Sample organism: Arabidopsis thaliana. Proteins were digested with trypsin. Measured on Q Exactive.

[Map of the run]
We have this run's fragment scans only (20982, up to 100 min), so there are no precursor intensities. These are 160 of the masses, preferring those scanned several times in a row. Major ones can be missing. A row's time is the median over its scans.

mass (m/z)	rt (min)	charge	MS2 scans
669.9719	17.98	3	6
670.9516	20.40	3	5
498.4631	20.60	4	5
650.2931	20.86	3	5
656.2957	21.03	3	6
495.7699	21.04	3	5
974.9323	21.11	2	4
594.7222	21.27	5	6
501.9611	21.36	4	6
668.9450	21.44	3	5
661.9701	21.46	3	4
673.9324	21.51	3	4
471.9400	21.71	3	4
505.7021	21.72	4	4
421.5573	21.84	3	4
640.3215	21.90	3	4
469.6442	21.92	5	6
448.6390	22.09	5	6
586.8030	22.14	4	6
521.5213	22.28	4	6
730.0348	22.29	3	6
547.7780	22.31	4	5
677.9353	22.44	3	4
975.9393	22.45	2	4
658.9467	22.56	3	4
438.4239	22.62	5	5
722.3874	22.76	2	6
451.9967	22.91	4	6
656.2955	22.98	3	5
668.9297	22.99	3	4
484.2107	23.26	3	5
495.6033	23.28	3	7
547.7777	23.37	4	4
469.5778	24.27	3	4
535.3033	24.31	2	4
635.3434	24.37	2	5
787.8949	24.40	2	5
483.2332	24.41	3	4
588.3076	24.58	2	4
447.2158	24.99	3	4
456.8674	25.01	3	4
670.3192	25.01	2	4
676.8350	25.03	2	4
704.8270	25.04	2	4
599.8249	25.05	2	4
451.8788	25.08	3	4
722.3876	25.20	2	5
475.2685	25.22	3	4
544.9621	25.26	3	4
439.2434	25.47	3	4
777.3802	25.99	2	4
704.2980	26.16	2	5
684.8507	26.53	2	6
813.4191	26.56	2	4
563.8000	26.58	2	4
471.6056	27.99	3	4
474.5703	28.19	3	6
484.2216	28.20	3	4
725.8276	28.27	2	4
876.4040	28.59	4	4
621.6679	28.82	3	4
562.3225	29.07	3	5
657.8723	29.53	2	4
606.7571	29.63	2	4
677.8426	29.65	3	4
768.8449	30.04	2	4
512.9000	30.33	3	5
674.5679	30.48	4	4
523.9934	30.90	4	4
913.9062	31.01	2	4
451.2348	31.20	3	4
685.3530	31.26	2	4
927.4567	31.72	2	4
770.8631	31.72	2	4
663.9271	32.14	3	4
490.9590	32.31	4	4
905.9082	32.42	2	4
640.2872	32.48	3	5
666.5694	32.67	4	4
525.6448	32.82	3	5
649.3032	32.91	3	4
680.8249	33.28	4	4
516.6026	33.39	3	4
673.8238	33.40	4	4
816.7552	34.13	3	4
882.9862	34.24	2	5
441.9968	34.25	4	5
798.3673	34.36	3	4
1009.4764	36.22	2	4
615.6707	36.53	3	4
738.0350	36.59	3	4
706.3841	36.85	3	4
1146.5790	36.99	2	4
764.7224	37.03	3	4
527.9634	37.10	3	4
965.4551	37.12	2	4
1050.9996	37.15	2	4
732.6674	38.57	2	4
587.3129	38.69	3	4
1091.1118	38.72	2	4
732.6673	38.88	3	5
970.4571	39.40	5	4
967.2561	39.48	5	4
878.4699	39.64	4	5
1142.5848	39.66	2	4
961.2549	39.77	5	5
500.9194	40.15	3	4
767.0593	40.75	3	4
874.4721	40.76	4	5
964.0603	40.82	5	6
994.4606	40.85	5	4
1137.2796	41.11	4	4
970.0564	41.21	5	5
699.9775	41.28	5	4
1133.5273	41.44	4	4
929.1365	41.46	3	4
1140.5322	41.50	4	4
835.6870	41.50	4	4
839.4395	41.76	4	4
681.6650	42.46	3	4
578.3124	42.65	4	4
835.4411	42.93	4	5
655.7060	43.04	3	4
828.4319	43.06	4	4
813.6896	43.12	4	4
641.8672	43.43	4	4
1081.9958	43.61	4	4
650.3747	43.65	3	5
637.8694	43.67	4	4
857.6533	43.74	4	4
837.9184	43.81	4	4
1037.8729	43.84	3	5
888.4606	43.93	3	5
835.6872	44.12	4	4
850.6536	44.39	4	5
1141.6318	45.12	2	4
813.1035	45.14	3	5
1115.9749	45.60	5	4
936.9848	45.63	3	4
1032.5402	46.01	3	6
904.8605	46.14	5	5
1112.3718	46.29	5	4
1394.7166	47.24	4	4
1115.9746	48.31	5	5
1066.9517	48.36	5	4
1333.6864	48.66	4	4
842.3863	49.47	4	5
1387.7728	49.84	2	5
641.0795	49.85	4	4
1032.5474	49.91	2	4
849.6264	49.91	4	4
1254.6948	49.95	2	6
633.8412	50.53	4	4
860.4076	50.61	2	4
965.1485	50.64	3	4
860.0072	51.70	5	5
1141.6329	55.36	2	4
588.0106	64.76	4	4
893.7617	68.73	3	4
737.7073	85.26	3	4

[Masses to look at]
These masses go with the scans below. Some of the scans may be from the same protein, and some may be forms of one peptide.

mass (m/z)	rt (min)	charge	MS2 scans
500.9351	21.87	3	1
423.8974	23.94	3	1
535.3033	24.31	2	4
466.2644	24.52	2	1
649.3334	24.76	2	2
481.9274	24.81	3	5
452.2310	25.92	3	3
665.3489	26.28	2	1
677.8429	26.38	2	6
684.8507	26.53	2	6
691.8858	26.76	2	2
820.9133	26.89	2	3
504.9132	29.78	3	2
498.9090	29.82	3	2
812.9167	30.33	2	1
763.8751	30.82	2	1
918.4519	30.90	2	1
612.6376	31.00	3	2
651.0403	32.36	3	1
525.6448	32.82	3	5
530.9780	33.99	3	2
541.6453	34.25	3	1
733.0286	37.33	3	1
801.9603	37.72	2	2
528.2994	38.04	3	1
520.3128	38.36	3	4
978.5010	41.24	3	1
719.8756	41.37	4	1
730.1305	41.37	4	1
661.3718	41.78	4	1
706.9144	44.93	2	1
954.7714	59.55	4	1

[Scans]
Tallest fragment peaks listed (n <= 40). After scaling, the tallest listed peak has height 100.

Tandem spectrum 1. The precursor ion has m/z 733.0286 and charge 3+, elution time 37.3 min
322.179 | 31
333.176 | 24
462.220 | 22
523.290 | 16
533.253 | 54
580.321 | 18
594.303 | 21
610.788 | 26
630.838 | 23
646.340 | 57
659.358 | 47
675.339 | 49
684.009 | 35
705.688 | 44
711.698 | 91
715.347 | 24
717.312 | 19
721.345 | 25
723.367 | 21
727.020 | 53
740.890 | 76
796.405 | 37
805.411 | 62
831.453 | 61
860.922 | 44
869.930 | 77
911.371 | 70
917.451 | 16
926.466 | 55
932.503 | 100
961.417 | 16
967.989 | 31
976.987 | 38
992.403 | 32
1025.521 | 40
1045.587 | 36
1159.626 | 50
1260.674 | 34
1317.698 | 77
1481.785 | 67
Proposed sequence: M[Oxidation]PTLEEYGTNLTK[Carbamidomethyl]LAEEGK (prob. 0.90)
Protein: Chaperone protein ClpC1, chloroplastic (CLPC1, Q9FI56) (or a close relative)
Peak annotations: 333.176 is y3, 462.220 is y4, 523.290 is y9^2+, 533.253 is y5, 580.321 is y10^2+, 630.838 is y11^2+, 646.340 is y6, 659.358 is y12^2+, 711.698 is precursor-CH4SO^3+, 717.312 is b6, 727.020 is precursor-H2O^3+, 740.890 is y13^2+, 796.405 is y14-H2O^2+, 805.411 is y14^2+, 831.453 is y7, 860.922 is y15-H2O^2+, 869.930 is y15^2+, 917.451 is y16-H2O^2+, 926.466 is y16^2+, 932.503 is y8, 967.989 is y17-H2O^2+, 976.987 is y17^2+, 1025.521 is y18^2+, 1045.587 is y9, 1159.626 is y10, 1260.674 is y11, 1317.698 is y12

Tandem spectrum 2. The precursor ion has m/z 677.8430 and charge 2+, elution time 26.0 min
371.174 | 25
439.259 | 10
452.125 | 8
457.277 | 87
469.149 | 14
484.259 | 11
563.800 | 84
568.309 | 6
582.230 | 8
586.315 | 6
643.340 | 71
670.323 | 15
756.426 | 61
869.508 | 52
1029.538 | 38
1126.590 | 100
Proposed sequence: NNPC[Carbamidomethyl]LIGEPGVGK (prob. 0.99)
Protein: Chaperone protein ClpC1, chloroplastic (CLPC1, Q9FI56) (or a close relative)
Peak annotations: 371.174 is PC[Carbamidomethyl]L internal, 457.277 is y5, 469.149 is b4-NH3, 484.259 is PC[Carbamidomethyl]LI internal, 563.800 is y11^2+, 568.309 is y6-H2O, 582.230 is b5-NH3, 586.315 is y6, 643.340 is y7, 670.323 is PC[Carbamidomethyl]LIGE internal, 756.426 is y8, 869.508 is y9, 1029.538 is y10, 1126.590 is y11

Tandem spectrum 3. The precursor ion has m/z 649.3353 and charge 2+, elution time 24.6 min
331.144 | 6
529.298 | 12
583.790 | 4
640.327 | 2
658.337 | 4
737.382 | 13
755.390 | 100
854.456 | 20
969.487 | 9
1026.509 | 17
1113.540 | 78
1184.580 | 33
Proposed sequence: IASGDVPET[Dehydrated]IEGK (prob. 0.45); alternatively IASGDVPETIE[Dehydrated]GK (prob. 0.35); alternatively IASGDVPE[Dehydrated]TIEGK (prob. 0.05)
Protein: Chaperone protein ClpC1, chloroplastic (CLPC1, Q9FI56) (or a close relative)
Peak annotations, taking the likeliest candidate: 529.298 is y5, 583.790 is y12-H2O^2+, 640.327 is b7, 658.337 is y6, 737.382 is y7-H2O, 755.390 is y7, 854.456 is y8, 969.487 is y9, 1026.509 is y10, 1113.540 is y11, 1184.580 is y12

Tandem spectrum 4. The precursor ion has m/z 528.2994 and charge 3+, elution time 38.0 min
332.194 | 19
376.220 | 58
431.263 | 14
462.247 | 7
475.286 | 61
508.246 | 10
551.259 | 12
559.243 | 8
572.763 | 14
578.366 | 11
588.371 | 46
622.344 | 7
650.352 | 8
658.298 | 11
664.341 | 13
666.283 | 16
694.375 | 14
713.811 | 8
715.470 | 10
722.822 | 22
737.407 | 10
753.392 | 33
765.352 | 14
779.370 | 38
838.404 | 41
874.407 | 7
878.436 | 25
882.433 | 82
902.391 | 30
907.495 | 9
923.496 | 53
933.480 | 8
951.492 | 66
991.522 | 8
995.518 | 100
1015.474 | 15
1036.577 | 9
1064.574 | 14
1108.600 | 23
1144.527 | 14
Proposed sequence: KVITLDMGLLVAGTK, carrying an aluminium ion in place of three protons (+23.958 Da) at an undetermined site (prob. 0.40)
Protein: Chaperone protein ClpC1, chloroplastic (CLPC1, Q9FI56), if the peptide is right
Peak annotations: 376.220 is y4, 475.286 is y5, 588.371 is y6, 694.375 is b6, 882.433 is b8, 995.518 is b9, 1108.600 is b10

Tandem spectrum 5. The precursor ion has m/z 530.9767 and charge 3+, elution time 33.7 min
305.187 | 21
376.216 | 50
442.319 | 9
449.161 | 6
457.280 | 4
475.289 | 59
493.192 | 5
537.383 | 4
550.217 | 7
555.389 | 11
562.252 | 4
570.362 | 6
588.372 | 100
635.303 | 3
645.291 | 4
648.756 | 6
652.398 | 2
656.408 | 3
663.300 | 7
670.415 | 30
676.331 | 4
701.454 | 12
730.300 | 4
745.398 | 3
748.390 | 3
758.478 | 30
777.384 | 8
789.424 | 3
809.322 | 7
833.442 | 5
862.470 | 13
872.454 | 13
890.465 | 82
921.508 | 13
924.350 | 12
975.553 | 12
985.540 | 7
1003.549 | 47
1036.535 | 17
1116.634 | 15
Proposed sequence: KVITLDM[Dioxidation]GLLVAGTK (prob. 0.90)
Protein: Chaperone protein ClpC1, chloroplastic (CLPC1, Q9FI56)
Peak annotations: 376.216 is y4, 457.280 is y5-H2O, 475.289 is y5, 555.389 is b5, 570.362 is y6-H2O, 588.372 is y6, 652.398 is b6-H2O, 670.415 is b6, 701.454 is y7, 758.478 is y8, 833.442 is b7, 862.470 is a8, 872.454 is b8-H2O, 890.465 is b8, 921.508 is y9, 975.553 is a9, 985.540 is b9-H2O, 1003.549 is b9, 1036.535 is y10, 1116.634 is b10

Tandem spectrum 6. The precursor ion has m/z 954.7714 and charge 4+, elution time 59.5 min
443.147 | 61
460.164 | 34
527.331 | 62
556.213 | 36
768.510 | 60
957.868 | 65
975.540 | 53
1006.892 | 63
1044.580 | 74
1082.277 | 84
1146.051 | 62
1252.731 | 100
Proposed sequence: QSDEIILFIDEVHTLIGAGAAEGAIDAANILKPALAR (prob. 0.60)
Protein: Chaperone protein ClpC1, chloroplastic (CLPC1, Q9FI56) (or a close relative), if the peptide is right
Peak annotations: 443.147 is b4-NH3, 460.164 is b4, 527.331 is y5, 768.510 is y7, 975.540 is y21^2+, 1252.731 is y12

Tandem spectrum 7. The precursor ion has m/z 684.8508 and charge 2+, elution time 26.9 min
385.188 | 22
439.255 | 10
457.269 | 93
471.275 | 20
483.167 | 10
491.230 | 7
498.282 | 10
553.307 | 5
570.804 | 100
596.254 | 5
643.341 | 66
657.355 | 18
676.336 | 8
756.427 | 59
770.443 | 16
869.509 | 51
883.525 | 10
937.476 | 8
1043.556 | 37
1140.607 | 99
Compared with scan 2, the neutral mass is about 14.02 Da heavier. Shifted by that mass: scan 2's y7 to 657.355, y8 to 770.443, y9 to 883.525, y10 to 1043.556, y11 to 1140.607.
Proposed sequence: NNPC[Carbamidomethyl]LIGE[Methyl]PGVGK (prob. 0.55)
Protein: Chaperone protein ClpC1, chloroplastic (CLPC1, Q9FI56) (or a close relative), if the peptide is right
Peak annotations: 570.804 is y11^2+, 657.355 is y7, 676.336 is precursor-NH3^2+, 770.443 is y8, 883.525 is y9, 1043.556 is y10, 1140.607 is y11

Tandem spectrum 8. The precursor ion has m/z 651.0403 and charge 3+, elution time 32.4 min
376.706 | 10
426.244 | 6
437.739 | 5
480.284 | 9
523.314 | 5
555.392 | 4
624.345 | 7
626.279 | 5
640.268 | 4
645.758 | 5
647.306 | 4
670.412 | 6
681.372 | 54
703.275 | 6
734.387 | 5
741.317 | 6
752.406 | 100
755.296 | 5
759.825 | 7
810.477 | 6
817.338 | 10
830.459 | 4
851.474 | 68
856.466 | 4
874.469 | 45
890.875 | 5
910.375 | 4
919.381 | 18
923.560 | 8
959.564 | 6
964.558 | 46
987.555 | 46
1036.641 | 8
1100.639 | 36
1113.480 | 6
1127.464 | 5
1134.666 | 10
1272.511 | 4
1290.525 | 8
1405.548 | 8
Proposed sequence: KVITLDM[Oxidation]GLLVAGTK[Carbamidomethyl]YR (prob. 0.70)
Protein: Chaperone protein ClpC1, chloroplastic (CLPC1, Q9FI56), if the peptide is right
Peak annotations: 376.706 is y6^2+, 426.244 is y7^2+, 437.739 is b8^2+, 555.392 is b5, 624.345 is y4, 670.412 is b6, 681.372 is y5, 734.387 is y6-H2O, 752.406 is y6, 810.477 is b8-CH4SO, 851.474 is y7, 856.466 is b8-H2O, 874.469 is b8, 923.560 is b9-CH4SO, 959.564 is a9, 964.558 is y8, 987.555 is b9, 1036.641 is b10-CH4SO, 1100.639 is b10, 1134.666 is y10

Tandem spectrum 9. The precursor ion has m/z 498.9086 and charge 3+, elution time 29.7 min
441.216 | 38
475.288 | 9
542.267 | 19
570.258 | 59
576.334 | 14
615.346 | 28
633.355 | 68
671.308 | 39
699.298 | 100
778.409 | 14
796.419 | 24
Proposed sequence: M[Oxidation]PT[Dehydrated]LEEYGTNLTK (prob. 0.35); alternatively M[Oxidation]PTLE[Dehydrated]EYGTNLTK (prob. 0.30); alternatively M[Oxidation]PTLEE[Dehydrated]YGTNLTK (prob. 0.20)
Protein: Chaperone protein ClpC1, chloroplastic (CLPC1, Q9FI56) (or a close relative)
Peak annotations, taking the likeliest candidate: 441.216 is b4, 475.288 is y4, 542.267 is a5, 570.258 is b5, 576.334 is y5, 615.346 is y6-H2O, 633.355 is y6, 671.308 is a6, 699.298 is b6, 778.409 is y7-H2O, 796.419 is y7

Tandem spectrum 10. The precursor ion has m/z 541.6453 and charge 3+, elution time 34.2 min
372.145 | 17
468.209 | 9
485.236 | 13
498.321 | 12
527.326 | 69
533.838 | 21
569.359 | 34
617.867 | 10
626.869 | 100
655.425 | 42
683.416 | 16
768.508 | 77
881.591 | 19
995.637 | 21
Proposed sequence: EGAIDAANILKPALAR (prob. 0.99)
Protein: Chaperone protein ClpC1, chloroplastic (CLPC1, Q9FI56) (or a close relative)
Peak annotations: 468.209 is b5-H2O, 498.321 is y9^2+, 527.326 is y5, 533.838 is y10^2+, 569.359 is y11^2+, 617.867 is y12-H2O^2+, 626.869 is y12^2+, 655.425 is y6, 683.416 is y13^2+, 768.508 is y7, 881.591 is y8, 995.637 is y9

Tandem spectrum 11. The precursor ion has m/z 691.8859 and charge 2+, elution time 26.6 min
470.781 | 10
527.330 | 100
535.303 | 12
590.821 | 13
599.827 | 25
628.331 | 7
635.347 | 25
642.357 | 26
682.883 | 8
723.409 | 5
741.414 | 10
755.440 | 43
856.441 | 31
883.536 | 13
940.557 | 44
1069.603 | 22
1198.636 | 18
Proposed sequence: LAEEGKLDPVVGR (prob. 0.99)
Protein: Chaperone protein ClpC1, chloroplastic (CLPC1, Q9FI56) (or a close relative)
Peak annotations: 470.781 is y9^2+, 527.330 is y5, 535.303 is y10^2+, 590.821 is y11-H2O^2+, 599.827 is y11^2+, 628.331 is b6, 635.347 is y12^2+, 642.357 is y6, 682.883 is precursor-H2O^2+, 723.409 is b7-H2O, 741.414 is b7, 755.440 is y7, 856.441 is b8, 883.536 is y8, 940.557 is y9, 1069.603 is y10, 1198.636 is y11

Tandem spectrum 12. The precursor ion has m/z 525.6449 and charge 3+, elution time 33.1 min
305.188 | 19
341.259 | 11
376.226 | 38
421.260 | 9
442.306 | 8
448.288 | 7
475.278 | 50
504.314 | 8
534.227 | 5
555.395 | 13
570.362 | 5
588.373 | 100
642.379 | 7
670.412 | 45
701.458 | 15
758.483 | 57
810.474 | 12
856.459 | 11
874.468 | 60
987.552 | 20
Relative to scan 5, this peptide measures about 16.00 Da lighter. Recurring here: scan 5's b5, b6, y4, y5, y6, y7 and y8. Moved by the same mass: that scan's b8 to 874.468, b9 to 987.552.
Proposed sequence: KVITLDM[Oxidation]GLLVAGTK (prob. 0.99)
Protein: Chaperone protein ClpC1, chloroplastic (CLPC1, Q9FI56)
Peak annotations: 305.188 is y3, 341.259 is b3, 376.226 is y4, 442.306 is b4, 475.278 is y5, 504.314 is precursor-CH4SO^3+, 555.395 is b5, 570.362 is y6-H2O, 588.373 is y6, 670.412 is b6, 701.458 is y7, 758.483 is y8, 810.474 is b8-CH4SO, 856.459 is b8-H2O, 874.468 is b8, 987.552 is b9

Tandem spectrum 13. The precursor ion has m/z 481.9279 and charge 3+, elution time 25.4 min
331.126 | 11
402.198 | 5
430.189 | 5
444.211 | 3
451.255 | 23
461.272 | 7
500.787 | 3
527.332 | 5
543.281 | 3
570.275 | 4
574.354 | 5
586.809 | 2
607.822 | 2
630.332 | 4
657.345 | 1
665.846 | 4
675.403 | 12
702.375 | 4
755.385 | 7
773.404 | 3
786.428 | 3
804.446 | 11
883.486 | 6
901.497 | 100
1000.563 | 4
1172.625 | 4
Proposed sequence: IASGDVPETIEGKK (prob. 0.99)
Protein: Chaperone protein ClpC1, chloroplastic (CLPC1, Q9FI56)
Peak annotations: 331.126 is ASGD internal, 444.211 is b5, 451.255 is y8^2+, 461.272 is y4, 500.787 is y9^2+, 543.281 is b6, 570.275 is PETIE internal, 574.354 is y5, 586.809 is y11^2+, 630.332 is y12^2+, 657.345 is y13-NH3^2+, 665.846 is y13^2+, 675.403 is y6, 786.428 is y7-H2O, 804.446 is y7, 883.486 is y8-H2O, 901.497 is y8, 1000.563 is y9, 1172.625 is y11

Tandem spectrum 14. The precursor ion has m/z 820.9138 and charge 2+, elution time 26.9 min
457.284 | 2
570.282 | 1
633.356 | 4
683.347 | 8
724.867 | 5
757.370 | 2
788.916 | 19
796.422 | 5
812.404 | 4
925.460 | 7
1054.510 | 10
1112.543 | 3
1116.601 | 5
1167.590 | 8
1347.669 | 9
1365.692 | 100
Proposed sequence: KM[Oxidation]PTLEEYGTNLTK (prob. 0.90)
Protein: Chaperone protein ClpC1, chloroplastic (CLPC1, Q9FI56) (or a close relative)
Peak annotations: 457.284 is y4-H2O, 633.356 is y6, 683.347 is y12^2+, 788.916 is precursor-CH4SO^2+, 796.422 is y7, 812.404 is precursor-NH3^2+, 925.460 is y8, 1054.510 is y9, 1167.590 is y10, 1347.669 is y12-H2O, 1365.692 is y12

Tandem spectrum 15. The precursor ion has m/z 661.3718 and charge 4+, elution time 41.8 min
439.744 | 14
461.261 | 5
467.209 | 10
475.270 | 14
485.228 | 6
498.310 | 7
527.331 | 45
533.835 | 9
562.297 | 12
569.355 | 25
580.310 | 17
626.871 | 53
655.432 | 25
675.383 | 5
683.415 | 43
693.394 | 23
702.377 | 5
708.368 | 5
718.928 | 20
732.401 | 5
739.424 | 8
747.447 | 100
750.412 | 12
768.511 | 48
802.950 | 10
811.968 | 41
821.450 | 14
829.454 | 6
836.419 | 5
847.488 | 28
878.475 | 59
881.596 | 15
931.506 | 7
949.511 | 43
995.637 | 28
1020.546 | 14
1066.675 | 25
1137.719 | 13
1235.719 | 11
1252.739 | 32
Against scan 10, this peptide measures about 1019.54 Da heavier. Shared peaks include scan 10's y6, y7, y8, y9, y10^2+, y11^2+, y12^2+ and y13^2+.
Proposed sequence: EVHTLIGAGAAEGAIDAANILKPALAR (prob. 0.99)
Protein: Chaperone protein ClpC1, chloroplastic (CLPC1, Q9FI56) (or a close relative)
Peak annotations: 439.744 is b9^2+, 527.331 is y5, 533.835 is y10^2+, 562.297 is b5-H2O, 569.355 is y11^2+, 580.310 is b5, 626.871 is y12^2+, 655.432 is y6, 675.383 is b6-H2O, 683.415 is y13^2+, 693.394 is b6, 718.928 is y14^2+, 732.401 is b7-H2O, 747.447 is y15^2+, 750.412 is b7, 768.511 is y7, 802.950 is y16-H2O^2+, 811.968 is y16^2+, 821.450 is b8, 847.488 is y17^2+, 878.475 is b9, 881.596 is y8, 931.506 is b10-H2O, 949.511 is b10, 995.637 is y9, 1020.546 is b11, 1066.675 is y10, 1137.719 is y11, 1235.719 is y12-NH3, 1252.739 is y12

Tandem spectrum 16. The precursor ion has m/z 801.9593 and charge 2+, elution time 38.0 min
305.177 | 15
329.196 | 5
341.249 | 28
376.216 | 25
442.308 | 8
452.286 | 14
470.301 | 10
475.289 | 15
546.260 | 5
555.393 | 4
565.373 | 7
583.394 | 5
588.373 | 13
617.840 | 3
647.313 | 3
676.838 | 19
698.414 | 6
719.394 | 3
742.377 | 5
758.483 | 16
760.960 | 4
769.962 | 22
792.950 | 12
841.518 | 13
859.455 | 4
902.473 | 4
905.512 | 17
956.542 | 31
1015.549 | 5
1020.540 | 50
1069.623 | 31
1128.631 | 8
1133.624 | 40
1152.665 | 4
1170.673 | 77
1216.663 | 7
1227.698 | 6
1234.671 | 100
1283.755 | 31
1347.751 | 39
Against scan 12, the neutral mass is about 27.99 Da heavier. Shared peaks include scan 12's y4, y5, y6 and y8. Moved by the same mass: that scan's b4 to 470.301, b6 to 698.414, b8 to 902.473, b9 to 1015.549.
Proposed sequence: [Formyl]-KVITLDM[Oxidation]GLLVAGTK (prob. 0.85)
Protein: Chaperone protein ClpC1, chloroplastic (CLPC1, Q9FI56)
Peak annotations: 305.177 is y3, 341.249 is a3, 376.216 is y4, 452.286 is b4-H2O, 470.301 is b4, 475.289 is y5, 565.373 is b5-H2O, 588.373 is y6, 617.840 is y12^2+, 698.414 is b6, 758.483 is y8, 769.962 is precursor-CH4SO^2+, 792.950 is precursor-H2O^2+, 841.518 is y9-CH4SO, 902.473 is b8, 905.512 is y9, 956.542 is y10-CH4SO, 1015.549 is b9, 1020.540 is y10, 1069.623 is y11-CH4SO, 1128.631 is b10, 1133.624 is y11, 1170.673 is y12-CH4SO, 1216.663 is y12-H2O, 1227.698 is b11, 1234.671 is y12, 1283.755 is y13-CH4SO, 1347.751 is y13

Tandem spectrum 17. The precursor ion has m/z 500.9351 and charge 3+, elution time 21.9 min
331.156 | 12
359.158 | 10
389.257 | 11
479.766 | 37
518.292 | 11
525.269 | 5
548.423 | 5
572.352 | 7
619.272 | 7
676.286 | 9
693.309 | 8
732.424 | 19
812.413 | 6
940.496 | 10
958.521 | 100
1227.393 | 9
Proposed sequence: IASGDVPETIEGK[Carbamidomethyl]K (prob. 0.35)
Protein: Chaperone protein ClpC1, chloroplastic (CLPC1, Q9FI56), if the peptide is right
Peak annotations: 359.158 is SGDV internal, 389.257 is y3, 479.766 is y8^2+, 518.292 is y4, 525.269 is b6-H2O, 732.424 is y6, 940.496 is y8-H2O, 958.521 is y8

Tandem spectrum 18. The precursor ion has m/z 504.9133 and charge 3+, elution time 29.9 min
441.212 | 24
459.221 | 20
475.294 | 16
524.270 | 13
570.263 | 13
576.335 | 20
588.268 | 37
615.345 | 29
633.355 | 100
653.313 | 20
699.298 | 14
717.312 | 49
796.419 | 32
Against scan 1, the neutral mass is about 684.35 Da lighter. Recurring here: that scan's b6. Moved by the same mass: scan 1's y11 to 576.335 (y5 here), y12 to 633.355 (y6 here).
Proposed sequence: M[Oxidation]PTLEEYGTNLTK (prob. 0.99)
Protein: Chaperone protein ClpC1, chloroplastic (CLPC1, Q9FI56) (or a close relative)
Peak annotations: 441.212 is b4-H2O, 524.270 is b5-CH4SO, 570.263 is b5-H2O, 576.335 is y5, 588.268 is b5, 615.345 is y6-H2O, 633.355 is y6, 653.313 is b6-CH4SO, 699.298 is b6-H2O, 717.312 is b6, 796.419 is y7

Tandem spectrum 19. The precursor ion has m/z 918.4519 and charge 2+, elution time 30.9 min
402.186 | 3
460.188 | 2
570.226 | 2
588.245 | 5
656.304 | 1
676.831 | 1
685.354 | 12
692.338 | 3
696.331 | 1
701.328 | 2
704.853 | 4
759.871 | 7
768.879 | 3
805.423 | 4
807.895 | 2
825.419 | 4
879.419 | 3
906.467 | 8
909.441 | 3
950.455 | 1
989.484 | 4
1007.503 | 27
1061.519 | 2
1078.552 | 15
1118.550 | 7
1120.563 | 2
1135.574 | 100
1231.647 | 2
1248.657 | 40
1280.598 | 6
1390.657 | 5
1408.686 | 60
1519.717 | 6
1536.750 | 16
Proposed sequence: GELQC[Carbamidomethyl]IGATTLD[Dehydrated]EYRK (prob. 0.35); alternatively GELQC[Carbamidomethyl]IGATTID[Dehydrated]EYRK (prob. 0.35); alternatively GELQC[Carbamidomethyl]IGATTLDE[Dehydrated]YRK (prob. 0.20)
Protein: Chaperone protein ClpC1, chloroplastic (CLPC1, Q9FI56) (or a close relative)
Peak annotations, taking the likeliest candidate: 588.245 is b5, 692.338 is y5, 696.331 is y12-NH3^2+, 701.328 is b6, 704.853 is y12^2+, 759.871 is y13-H2O^2+, 768.879 is y13^2+, 805.423 is y6, 825.419 is y14^2+, 906.467 is y7, 909.441 is precursor-H2O^2+, 1061.519 is y9-NH3, 1078.552 is y9, 1118.550 is y10-NH3, 1135.574 is y10, 1248.657 is y11, 1408.686 is y12, 1519.717 is y13-NH3, 1536.750 is y13

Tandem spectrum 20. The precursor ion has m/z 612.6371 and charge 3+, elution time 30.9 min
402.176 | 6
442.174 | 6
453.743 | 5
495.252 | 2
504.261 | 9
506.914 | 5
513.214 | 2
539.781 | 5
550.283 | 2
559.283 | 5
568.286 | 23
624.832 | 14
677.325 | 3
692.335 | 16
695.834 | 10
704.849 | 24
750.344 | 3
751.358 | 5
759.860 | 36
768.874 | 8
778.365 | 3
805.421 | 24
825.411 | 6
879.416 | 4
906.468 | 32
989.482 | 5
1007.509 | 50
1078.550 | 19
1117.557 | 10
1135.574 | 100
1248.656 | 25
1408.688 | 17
Proposed sequence: GELQC[Carbamidomethyl]IGATTLD[Dehydrated]EYRK (prob. 0.35); alternatively GELQC[Carbamidomethyl]IGATTID[Dehydrated]EYRK (prob. 0.35); alternatively GELQC[Carbamidomethyl]IGATTLDE[Dehydrated]YRK (prob. 0.20)
Protein: Chaperone protein ClpC1, chloroplastic (CLPC1, Q9FI56) (or a close relative)
Peak annotations, taking the likeliest candidate: 453.743 is y7^2+, 495.252 is y8-H2O^2+, 504.261 is y8^2+, 539.781 is y9^2+, 559.283 is y10-H2O^2+, 568.286 is y10^2+, 624.832 is y11^2+, 692.335 is y5, 704.849 is y12^2+, 768.874 is y13^2+, 805.421 is y6, 825.411 is y14^2+, 906.468 is y7, 1007.509 is y8, 1078.550 is y9, 1117.557 is y10-H2O, 1135.574 is y10, 1248.656 is y11, 1408.688 is y12

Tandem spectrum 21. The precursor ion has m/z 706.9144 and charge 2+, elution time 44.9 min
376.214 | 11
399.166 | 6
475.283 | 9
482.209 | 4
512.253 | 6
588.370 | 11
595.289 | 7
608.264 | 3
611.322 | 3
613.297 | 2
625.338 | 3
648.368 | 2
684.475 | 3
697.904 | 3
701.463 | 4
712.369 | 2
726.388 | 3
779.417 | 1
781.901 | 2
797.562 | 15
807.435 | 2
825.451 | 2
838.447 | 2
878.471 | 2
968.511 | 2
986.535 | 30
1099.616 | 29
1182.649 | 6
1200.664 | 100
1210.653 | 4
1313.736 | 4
Against scan 12, this peptide measures about 162.10 Da lighter. Shared peaks include scan 12's y5, y6 and y7. Shifted by that mass: that scan's b8 to 712.369 (b7 here), b9 to 825.451 (b8 here).
Proposed sequence: VITLD[Dehydrated]MGLLVAGTK (prob. 0.85)
Protein: Chaperone protein ClpC1, chloroplastic (CLPC1, Q9FI56) (or a close relative)
Peak annotations: 376.214 is y4, 399.166 is LD[Dehydrated]MG internal, 475.283 is y5, 588.370 is y6, 648.368 is y13-H2O^2+, 697.904 is precursor-H2O^2+, 701.463 is y7, 712.369 is b7, 807.435 is b8-H2O, 825.451 is b8, 968.511 is y10-H2O, 986.535 is y10, 1099.616 is y11, 1182.649 is y12-H2O, 1200.664 is y12, 1313.736 is y13

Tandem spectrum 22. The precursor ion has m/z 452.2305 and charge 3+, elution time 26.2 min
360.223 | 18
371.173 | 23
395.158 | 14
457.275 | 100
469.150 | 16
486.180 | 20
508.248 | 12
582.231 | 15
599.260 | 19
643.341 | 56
Proposed sequence: NNPC[Carbamidomethyl]LIGEPGVGK (prob. 0.90)
Protein: Chaperone protein ClpC1, chloroplastic (CLPC1, Q9FI56) (or a close relative)
Peak annotations: 360.223 is y4, 371.173 is PC[Carbamidomethyl]L internal, 457.275 is y5, 469.150 is b4-NH3, 486.180 is b4, 582.231 is b5-NH3, 599.260 is b5, 643.341 is y7

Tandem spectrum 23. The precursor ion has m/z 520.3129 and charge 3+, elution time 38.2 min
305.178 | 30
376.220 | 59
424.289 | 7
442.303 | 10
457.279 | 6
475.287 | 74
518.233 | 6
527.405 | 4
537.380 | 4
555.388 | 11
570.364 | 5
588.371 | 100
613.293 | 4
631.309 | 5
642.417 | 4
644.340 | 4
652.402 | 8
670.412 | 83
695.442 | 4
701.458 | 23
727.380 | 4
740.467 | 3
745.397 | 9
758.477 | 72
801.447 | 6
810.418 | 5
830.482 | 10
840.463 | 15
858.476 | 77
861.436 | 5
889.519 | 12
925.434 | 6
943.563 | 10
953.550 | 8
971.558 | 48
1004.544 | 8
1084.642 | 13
Against scan 12, the neutral mass is about 16.00 Da lighter. Recurring here: scan 12's b4, b5, b6, y4, y5, y6, y7 and y8. Shifted by that mass: that scan's b8 to 858.476, b9 to 971.558.
Proposed sequence: KVITLDMGLLVAGTK (prob. 0.99)
Protein: Chaperone protein ClpC1, chloroplastic (CLPC1, Q9FI56)
Peak annotations: 305.178 is y3, 376.220 is y4, 424.289 is b4-H2O, 442.303 is b4, 457.279 is y5-H2O, 475.287 is y5, 537.380 is b5-H2O, 555.388 is b5, 570.364 is y6-H2O, 588.371 is y6, 642.417 is a6, 652.402 is b6-H2O, 670.412 is b6, 701.458 is y7, 740.467 is y8-H2O, 758.477 is y8, 801.447 is b7, 830.482 is a8, 840.463 is b8-H2O, 858.476 is b8, 889.519 is y9, 943.563 is a9, 953.550 is b9-H2O, 971.558 is b9, 1004.544 is y10, 1084.642 is b10

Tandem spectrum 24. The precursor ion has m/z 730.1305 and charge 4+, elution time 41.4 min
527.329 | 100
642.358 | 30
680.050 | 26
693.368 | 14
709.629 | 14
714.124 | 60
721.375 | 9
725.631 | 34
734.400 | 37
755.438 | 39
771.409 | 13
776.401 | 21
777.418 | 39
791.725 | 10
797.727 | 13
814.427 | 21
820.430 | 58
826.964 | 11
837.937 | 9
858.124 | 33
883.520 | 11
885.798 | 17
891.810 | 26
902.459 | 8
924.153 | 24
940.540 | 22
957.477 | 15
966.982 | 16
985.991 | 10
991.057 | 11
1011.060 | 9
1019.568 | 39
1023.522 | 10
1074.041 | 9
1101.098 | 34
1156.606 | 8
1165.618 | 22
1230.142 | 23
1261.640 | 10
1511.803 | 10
Proposed sequence: none found

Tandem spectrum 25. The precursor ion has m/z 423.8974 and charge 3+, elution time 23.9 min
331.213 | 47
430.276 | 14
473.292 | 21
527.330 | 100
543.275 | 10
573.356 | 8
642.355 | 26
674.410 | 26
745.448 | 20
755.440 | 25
Against scan 11, this peptide measures about 113.09 Da lighter. Shared peaks include that scan's y5, y6 and y7.
Proposed sequence: AEEGKLDPVVGR (prob. 0.90)
Protein: Chaperone protein ClpC1, chloroplastic (CLPC1, Q9FI56) (or a close relative)
Peak annotations: 331.213 is y3, 430.276 is y4, 527.330 is y5, 642.355 is y6, 755.440 is y7

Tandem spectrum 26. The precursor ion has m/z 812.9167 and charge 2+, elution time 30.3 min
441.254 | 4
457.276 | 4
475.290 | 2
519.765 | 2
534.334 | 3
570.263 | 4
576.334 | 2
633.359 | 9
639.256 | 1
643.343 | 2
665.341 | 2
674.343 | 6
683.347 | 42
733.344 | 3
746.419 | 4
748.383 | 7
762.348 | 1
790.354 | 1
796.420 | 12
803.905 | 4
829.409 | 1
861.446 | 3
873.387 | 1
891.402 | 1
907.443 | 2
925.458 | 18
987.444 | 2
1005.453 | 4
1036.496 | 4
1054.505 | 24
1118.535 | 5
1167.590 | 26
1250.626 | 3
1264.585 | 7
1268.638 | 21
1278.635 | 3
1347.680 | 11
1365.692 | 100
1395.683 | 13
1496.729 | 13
Compared with scan 14, this peptide measures about 15.99 Da lighter. Shared peaks include that scan's y6, y7, y8, y9, y10, y12 and y12^2+.
Proposed sequence: KMPTLEEYGTNLTK (prob. 0.99)
Protein: Chaperone protein ClpC1, chloroplastic (CLPC1, Q9FI56) (or a close relative)
Peak annotations: 457.276 is y4-H2O, 475.290 is y4, 576.334 is y5, 633.359 is y6, 674.343 is y12-H2O^2+, 683.347 is y12^2+, 733.344 is PTLEEY internal, 796.420 is y7, 803.905 is precursor-H2O^2+, 829.409 is b7, 907.443 is y8-H2O, 925.458 is y8, 1036.496 is y9-H2O, 1054.505 is y9, 1167.590 is y10, 1250.626 is y11-H2O, 1264.585 is b11, 1268.638 is y11, 1347.680 is y12-H2O, 1365.692 is y12, 1496.729 is y13

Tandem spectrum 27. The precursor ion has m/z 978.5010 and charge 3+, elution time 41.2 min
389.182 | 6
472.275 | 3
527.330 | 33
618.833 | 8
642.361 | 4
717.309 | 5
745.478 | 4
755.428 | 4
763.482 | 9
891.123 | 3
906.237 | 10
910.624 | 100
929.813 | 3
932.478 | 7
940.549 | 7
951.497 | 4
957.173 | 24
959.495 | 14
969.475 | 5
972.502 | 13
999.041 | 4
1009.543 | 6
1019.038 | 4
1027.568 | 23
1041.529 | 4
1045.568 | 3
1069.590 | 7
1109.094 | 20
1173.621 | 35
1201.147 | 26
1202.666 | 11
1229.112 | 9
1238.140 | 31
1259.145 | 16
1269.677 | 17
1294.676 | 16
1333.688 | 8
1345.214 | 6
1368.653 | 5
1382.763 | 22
Against scan 1, this peptide measures about 736.42 Da heavier. Shared peaks include scan 1's b6. Moved by the same mass, divided by the ion's charge: scan 1's y3 to 1069.590 (y10 here), y5 to 1269.677 (y12 here), y6 to 1382.763 (y13 here), y11^2+ to 999.041 (y18^2+ here), y12^2+ to 1027.568 (y19^2+ here).
Proposed sequence: M[Oxidation]PTLEEYGTNLTK[Carbamidomethyl]LAEEGKLDPVVGR (prob. 0.60); alternatively MP[Oxidation]TLEEYGTNLTK[Carbamidomethyl]LAEEGKLDPVVGR (prob. 0.10)
Protein: Chaperone protein ClpC1, chloroplastic (CLPC1, Q9FI56) (or a close relative), if the peptide is right
Peak annotations, taking the likeliest candidate: 527.330 is y5, 642.361 is y6, 717.309 is b6, 755.428 is y7, 940.549 is y9, 957.173 is precursor-CH4SO^3+, 972.502 is precursor-H2O^3+, 999.041 is y18^2+, 1019.038 is y19-NH3^2+, 1027.568 is y19^2+, 1069.590 is y10, 1109.094 is y20^2+, 1173.621 is y21^2+, 1229.112 is y22-H2O^2+, 1238.140 is y22^2+, 1269.677 is y12, 1294.676 is y23^2+, 1345.214 is y24^2+, 1382.763 is y13

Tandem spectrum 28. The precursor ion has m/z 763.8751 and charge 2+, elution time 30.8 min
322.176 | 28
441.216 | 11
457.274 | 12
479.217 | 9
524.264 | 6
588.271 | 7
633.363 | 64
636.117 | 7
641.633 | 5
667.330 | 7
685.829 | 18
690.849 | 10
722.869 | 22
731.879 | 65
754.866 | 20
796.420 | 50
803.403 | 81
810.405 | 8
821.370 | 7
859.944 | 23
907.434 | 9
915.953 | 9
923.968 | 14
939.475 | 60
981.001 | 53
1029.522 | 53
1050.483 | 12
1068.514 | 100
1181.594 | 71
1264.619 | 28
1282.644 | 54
Compared with scan 18, the neutral mass is about 14.02 Da heavier. Recurring here: scan 18's b5, y6 and y7.
Proposed sequence: M[Oxidation]PTLEE[Methyl]YGTNLTK (prob. 0.85)
Protein: Chaperone protein ClpC1, chloroplastic (CLPC1, Q9FI56) (or a close relative)
Peak annotations: 441.216 is b4-H2O, 457.274 is y4-H2O, 588.271 is b5, 633.363 is y6, 667.330 is b6-CH4SO, 754.866 is precursor-H2O^2+, 796.420 is y7, 939.475 is y8, 1068.514 is y9, 1181.594 is y10, 1264.619 is y11-H2O, 1282.644 is y11

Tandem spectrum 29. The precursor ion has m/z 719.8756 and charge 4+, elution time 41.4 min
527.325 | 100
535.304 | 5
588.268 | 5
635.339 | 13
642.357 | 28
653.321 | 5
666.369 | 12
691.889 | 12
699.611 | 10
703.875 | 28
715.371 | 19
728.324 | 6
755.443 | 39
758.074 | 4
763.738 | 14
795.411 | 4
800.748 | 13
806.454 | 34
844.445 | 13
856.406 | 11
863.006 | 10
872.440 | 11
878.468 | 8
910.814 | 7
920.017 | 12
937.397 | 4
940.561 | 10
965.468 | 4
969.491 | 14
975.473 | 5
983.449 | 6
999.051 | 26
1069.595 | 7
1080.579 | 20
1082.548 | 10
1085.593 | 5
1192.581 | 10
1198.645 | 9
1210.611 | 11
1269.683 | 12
Relative to scan 1, this peptide measures about 679.41 Da heavier. Moved by the same mass, divided by the ion's charge: that scan's y9^2+ to 863.006 (y16^2+ here), y10^2+ to 920.017 (y17^2+ here), y12^2+ to 999.051 (y19^2+ here), y13^2+ to 1080.579 (y20^2+ here).
Proposed sequence: M[Oxidation]PTLEEYGTNLTKLAEEGKLDPVVGR (prob. 0.99)
Protein: Chaperone protein ClpC1, chloroplastic (CLPC1, Q9FI56) (or a close relative)
Peak annotations: 527.325 is y5, 535.304 is y10^2+, 588.268 is b5, 635.339 is y12^2+, 642.357 is y6, 666.369 is y19^3+, 691.889 is y13^2+, 703.875 is precursor-CH4SO^4+, 715.371 is precursor-H2O^4+, 755.443 is y7, 763.738 is y21^3+, 795.411 is b14-H2O^2+, 806.454 is y15^2+, 844.445 is y23^3+, 863.006 is y16^2+, 920.017 is y17^2+, 937.397 is b8, 940.561 is y9, 999.051 is y19^2+, 1069.595 is y10, 1080.579 is y20^2+, 1198.645 is y11, 1269.683 is y12

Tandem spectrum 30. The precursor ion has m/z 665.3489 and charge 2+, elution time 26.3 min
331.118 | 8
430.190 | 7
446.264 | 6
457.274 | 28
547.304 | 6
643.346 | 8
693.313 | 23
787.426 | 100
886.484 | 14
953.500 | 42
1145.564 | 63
Proposed sequence: IASGDVPE[Methyl]TIEGK (prob. 0.35)
Protein: Chaperone protein ClpC1, chloroplastic (CLPC1, Q9FI56) (or a close relative), if the peptide is right
Peak annotations: 446.264 is y4, 547.304 is y5, 787.426 is y7, 886.484 is y8, 1145.564 is y11

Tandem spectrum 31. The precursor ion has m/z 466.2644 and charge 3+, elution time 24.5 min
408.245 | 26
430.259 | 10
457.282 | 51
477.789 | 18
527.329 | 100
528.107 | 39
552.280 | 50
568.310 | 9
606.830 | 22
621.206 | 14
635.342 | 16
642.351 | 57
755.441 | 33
Proposed sequence: LAEEGK[Methyl]LDPVVGR (prob. 0.30)
Protein: Chaperone protein ClpC1, chloroplastic (CLPC1, Q9FI56) (or a close relative), if the peptide is right
Peak annotations: 477.789 is y9^2+, 527.329 is y5, 606.830 is y11^2+, 642.351 is b6

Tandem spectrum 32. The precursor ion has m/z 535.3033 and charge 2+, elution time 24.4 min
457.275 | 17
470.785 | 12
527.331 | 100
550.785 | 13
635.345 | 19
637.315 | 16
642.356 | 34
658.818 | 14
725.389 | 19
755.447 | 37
Against scan 25, this peptide measures about 200.08 Da lighter. Recurring here: scan 25's y5, y6 and y7.
Proposed sequence: EGKLDPVVGR (prob. 0.90)
Protein: Chaperone protein ClpC1, chloroplastic (CLPC1, Q9FI56) (or a close relative)
Peak annotations: 470.785 is y9^2+, 527.331 is y5, 642.356 is y6, 755.447 is y7

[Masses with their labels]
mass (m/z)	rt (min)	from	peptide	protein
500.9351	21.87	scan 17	IASGDVPETIEGK[Carbamidomethyl]K (only a guess)	CLPC1, if the peptide is right
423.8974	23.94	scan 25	AEEGKLDPVVGR	CLPC1 (or a close relative)
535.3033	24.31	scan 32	EGKLDPVVGR	CLPC1 (or a close relative)
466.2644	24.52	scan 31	LAEEGK[Methyl]LDPVVGR (only a guess)	CLPC1 (or a close relative), if the peptide is right
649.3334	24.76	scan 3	IASGDVPET[Dehydrated]IEGK (site uncertain)	CLPC1 (or a close relative)
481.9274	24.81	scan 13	IASGDVPETIEGKK	CLPC1
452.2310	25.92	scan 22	NNPC[Carbamidomethyl]LIGEPGVGK	CLPC1 (or a close relative)
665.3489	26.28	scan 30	IASGDVPE[Methyl]TIEGK (only a guess)	CLPC1 (or a close relative), if the peptide is right
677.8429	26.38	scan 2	NNPC[Carbamidomethyl]LIGEPGVGK	CLPC1 (or a close relative)
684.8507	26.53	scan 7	NNPC[Carbamidomethyl]LIGE[Methyl]PGVGK (uncertain)	CLPC1 (or a close relative), if the peptide is right
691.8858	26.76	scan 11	LAEEGKLDPVVGR	CLPC1 (or a close relative)
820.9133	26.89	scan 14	KM[Oxidation]PTLEEYGTNLTK	CLPC1 (or a close relative)
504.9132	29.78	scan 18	M[Oxidation]PTLEEYGTNLTK	CLPC1 (or a close relative)
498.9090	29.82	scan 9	M[Oxidation]PT[Dehydrated]LEEYGTNLTK (site uncertain)	CLPC1 (or a close relative)
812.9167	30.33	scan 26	KMPTLEEYGTNLTK	CLPC1 (or a close relative)
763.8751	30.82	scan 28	M[Oxidation]PTLEE[Methyl]YGTNLTK	CLPC1 (or a close relative)
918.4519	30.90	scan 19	GELQC[Carbamidomethyl]IGATTLD[Dehydrated]EYRK (site uncertain)	CLPC1 (or a close relative)
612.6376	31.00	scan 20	GELQC[Carbamidomethyl]IGATTLD[Dehydrated]EYRK (site uncertain)	CLPC1 (or a close relative)
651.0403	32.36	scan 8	KVITLDM[Oxidation]GLLVAGTK[Carbamidomethyl]YR (uncertain)	CLPC1, if the peptide is right
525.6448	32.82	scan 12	KVITLDM[Oxidation]GLLVAGTK	CLPC1
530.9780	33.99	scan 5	KVITLDM[Dioxidation]GLLVAGTK	CLPC1
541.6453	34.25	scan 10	EGAIDAANILKPALAR	CLPC1 (or a close relative)
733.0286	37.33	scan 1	M[Oxidation]PTLEEYGTNLTK[Carbamidomethyl]LAEEGK	CLPC1 (or a close relative)
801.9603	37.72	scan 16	[Formyl]-KVITLDM[Oxidation]GLLVAGTK	CLPC1
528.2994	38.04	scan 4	KVITLDMGLLVAGTK with an aluminium ion in place of three protons (+23.958 Da) (unlocalised) (only a guess)	CLPC1, if the peptide is right
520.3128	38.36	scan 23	KVITLDMGLLVAGTK	CLPC1
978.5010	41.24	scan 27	M[Oxidation]PTLEEYGTNLTK[Carbamidomethyl]LAEEGKLDPVVGR (uncertain)	CLPC1 (or a close relative), if the peptide is right
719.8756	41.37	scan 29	M[Oxidation]PTLEEYGTNLTKLAEEGKLDPVVGR	CLPC1 (or a close relative)
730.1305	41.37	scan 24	unlabelled	-
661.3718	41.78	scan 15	EVHTLIGAGAAEGAIDAANILKPALAR	CLPC1 (or a close relative)
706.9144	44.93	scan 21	VITLD[Dehydrated]MGLLVAGTK	CLPC1 (or a close relative)
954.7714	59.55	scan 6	QSDEIILFIDEVHTLIGAGAAEGAIDAANILKPALAR (uncertain)	CLPC1 (or a close relative), if the peptide is right

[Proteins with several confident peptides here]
- Scans 1, 2, 3, 5, 9, 10, 11, 12, 13, 14, 15, 16, 18, 19, 20, 21, 22, 23, 25, 26, 28, 29 and 32: 15 peptides of Chaperone protein ClpC1, chloroplastic (CLPC1, Q9FI56). These scans cover residues 253-279, 296-308, 319-346 and 374-416 of its 929 residues. 13 of the peptides could also come from a close relative. Scans 4, 6, 7, 8, 17, 27, 30 and 31 may belong here too.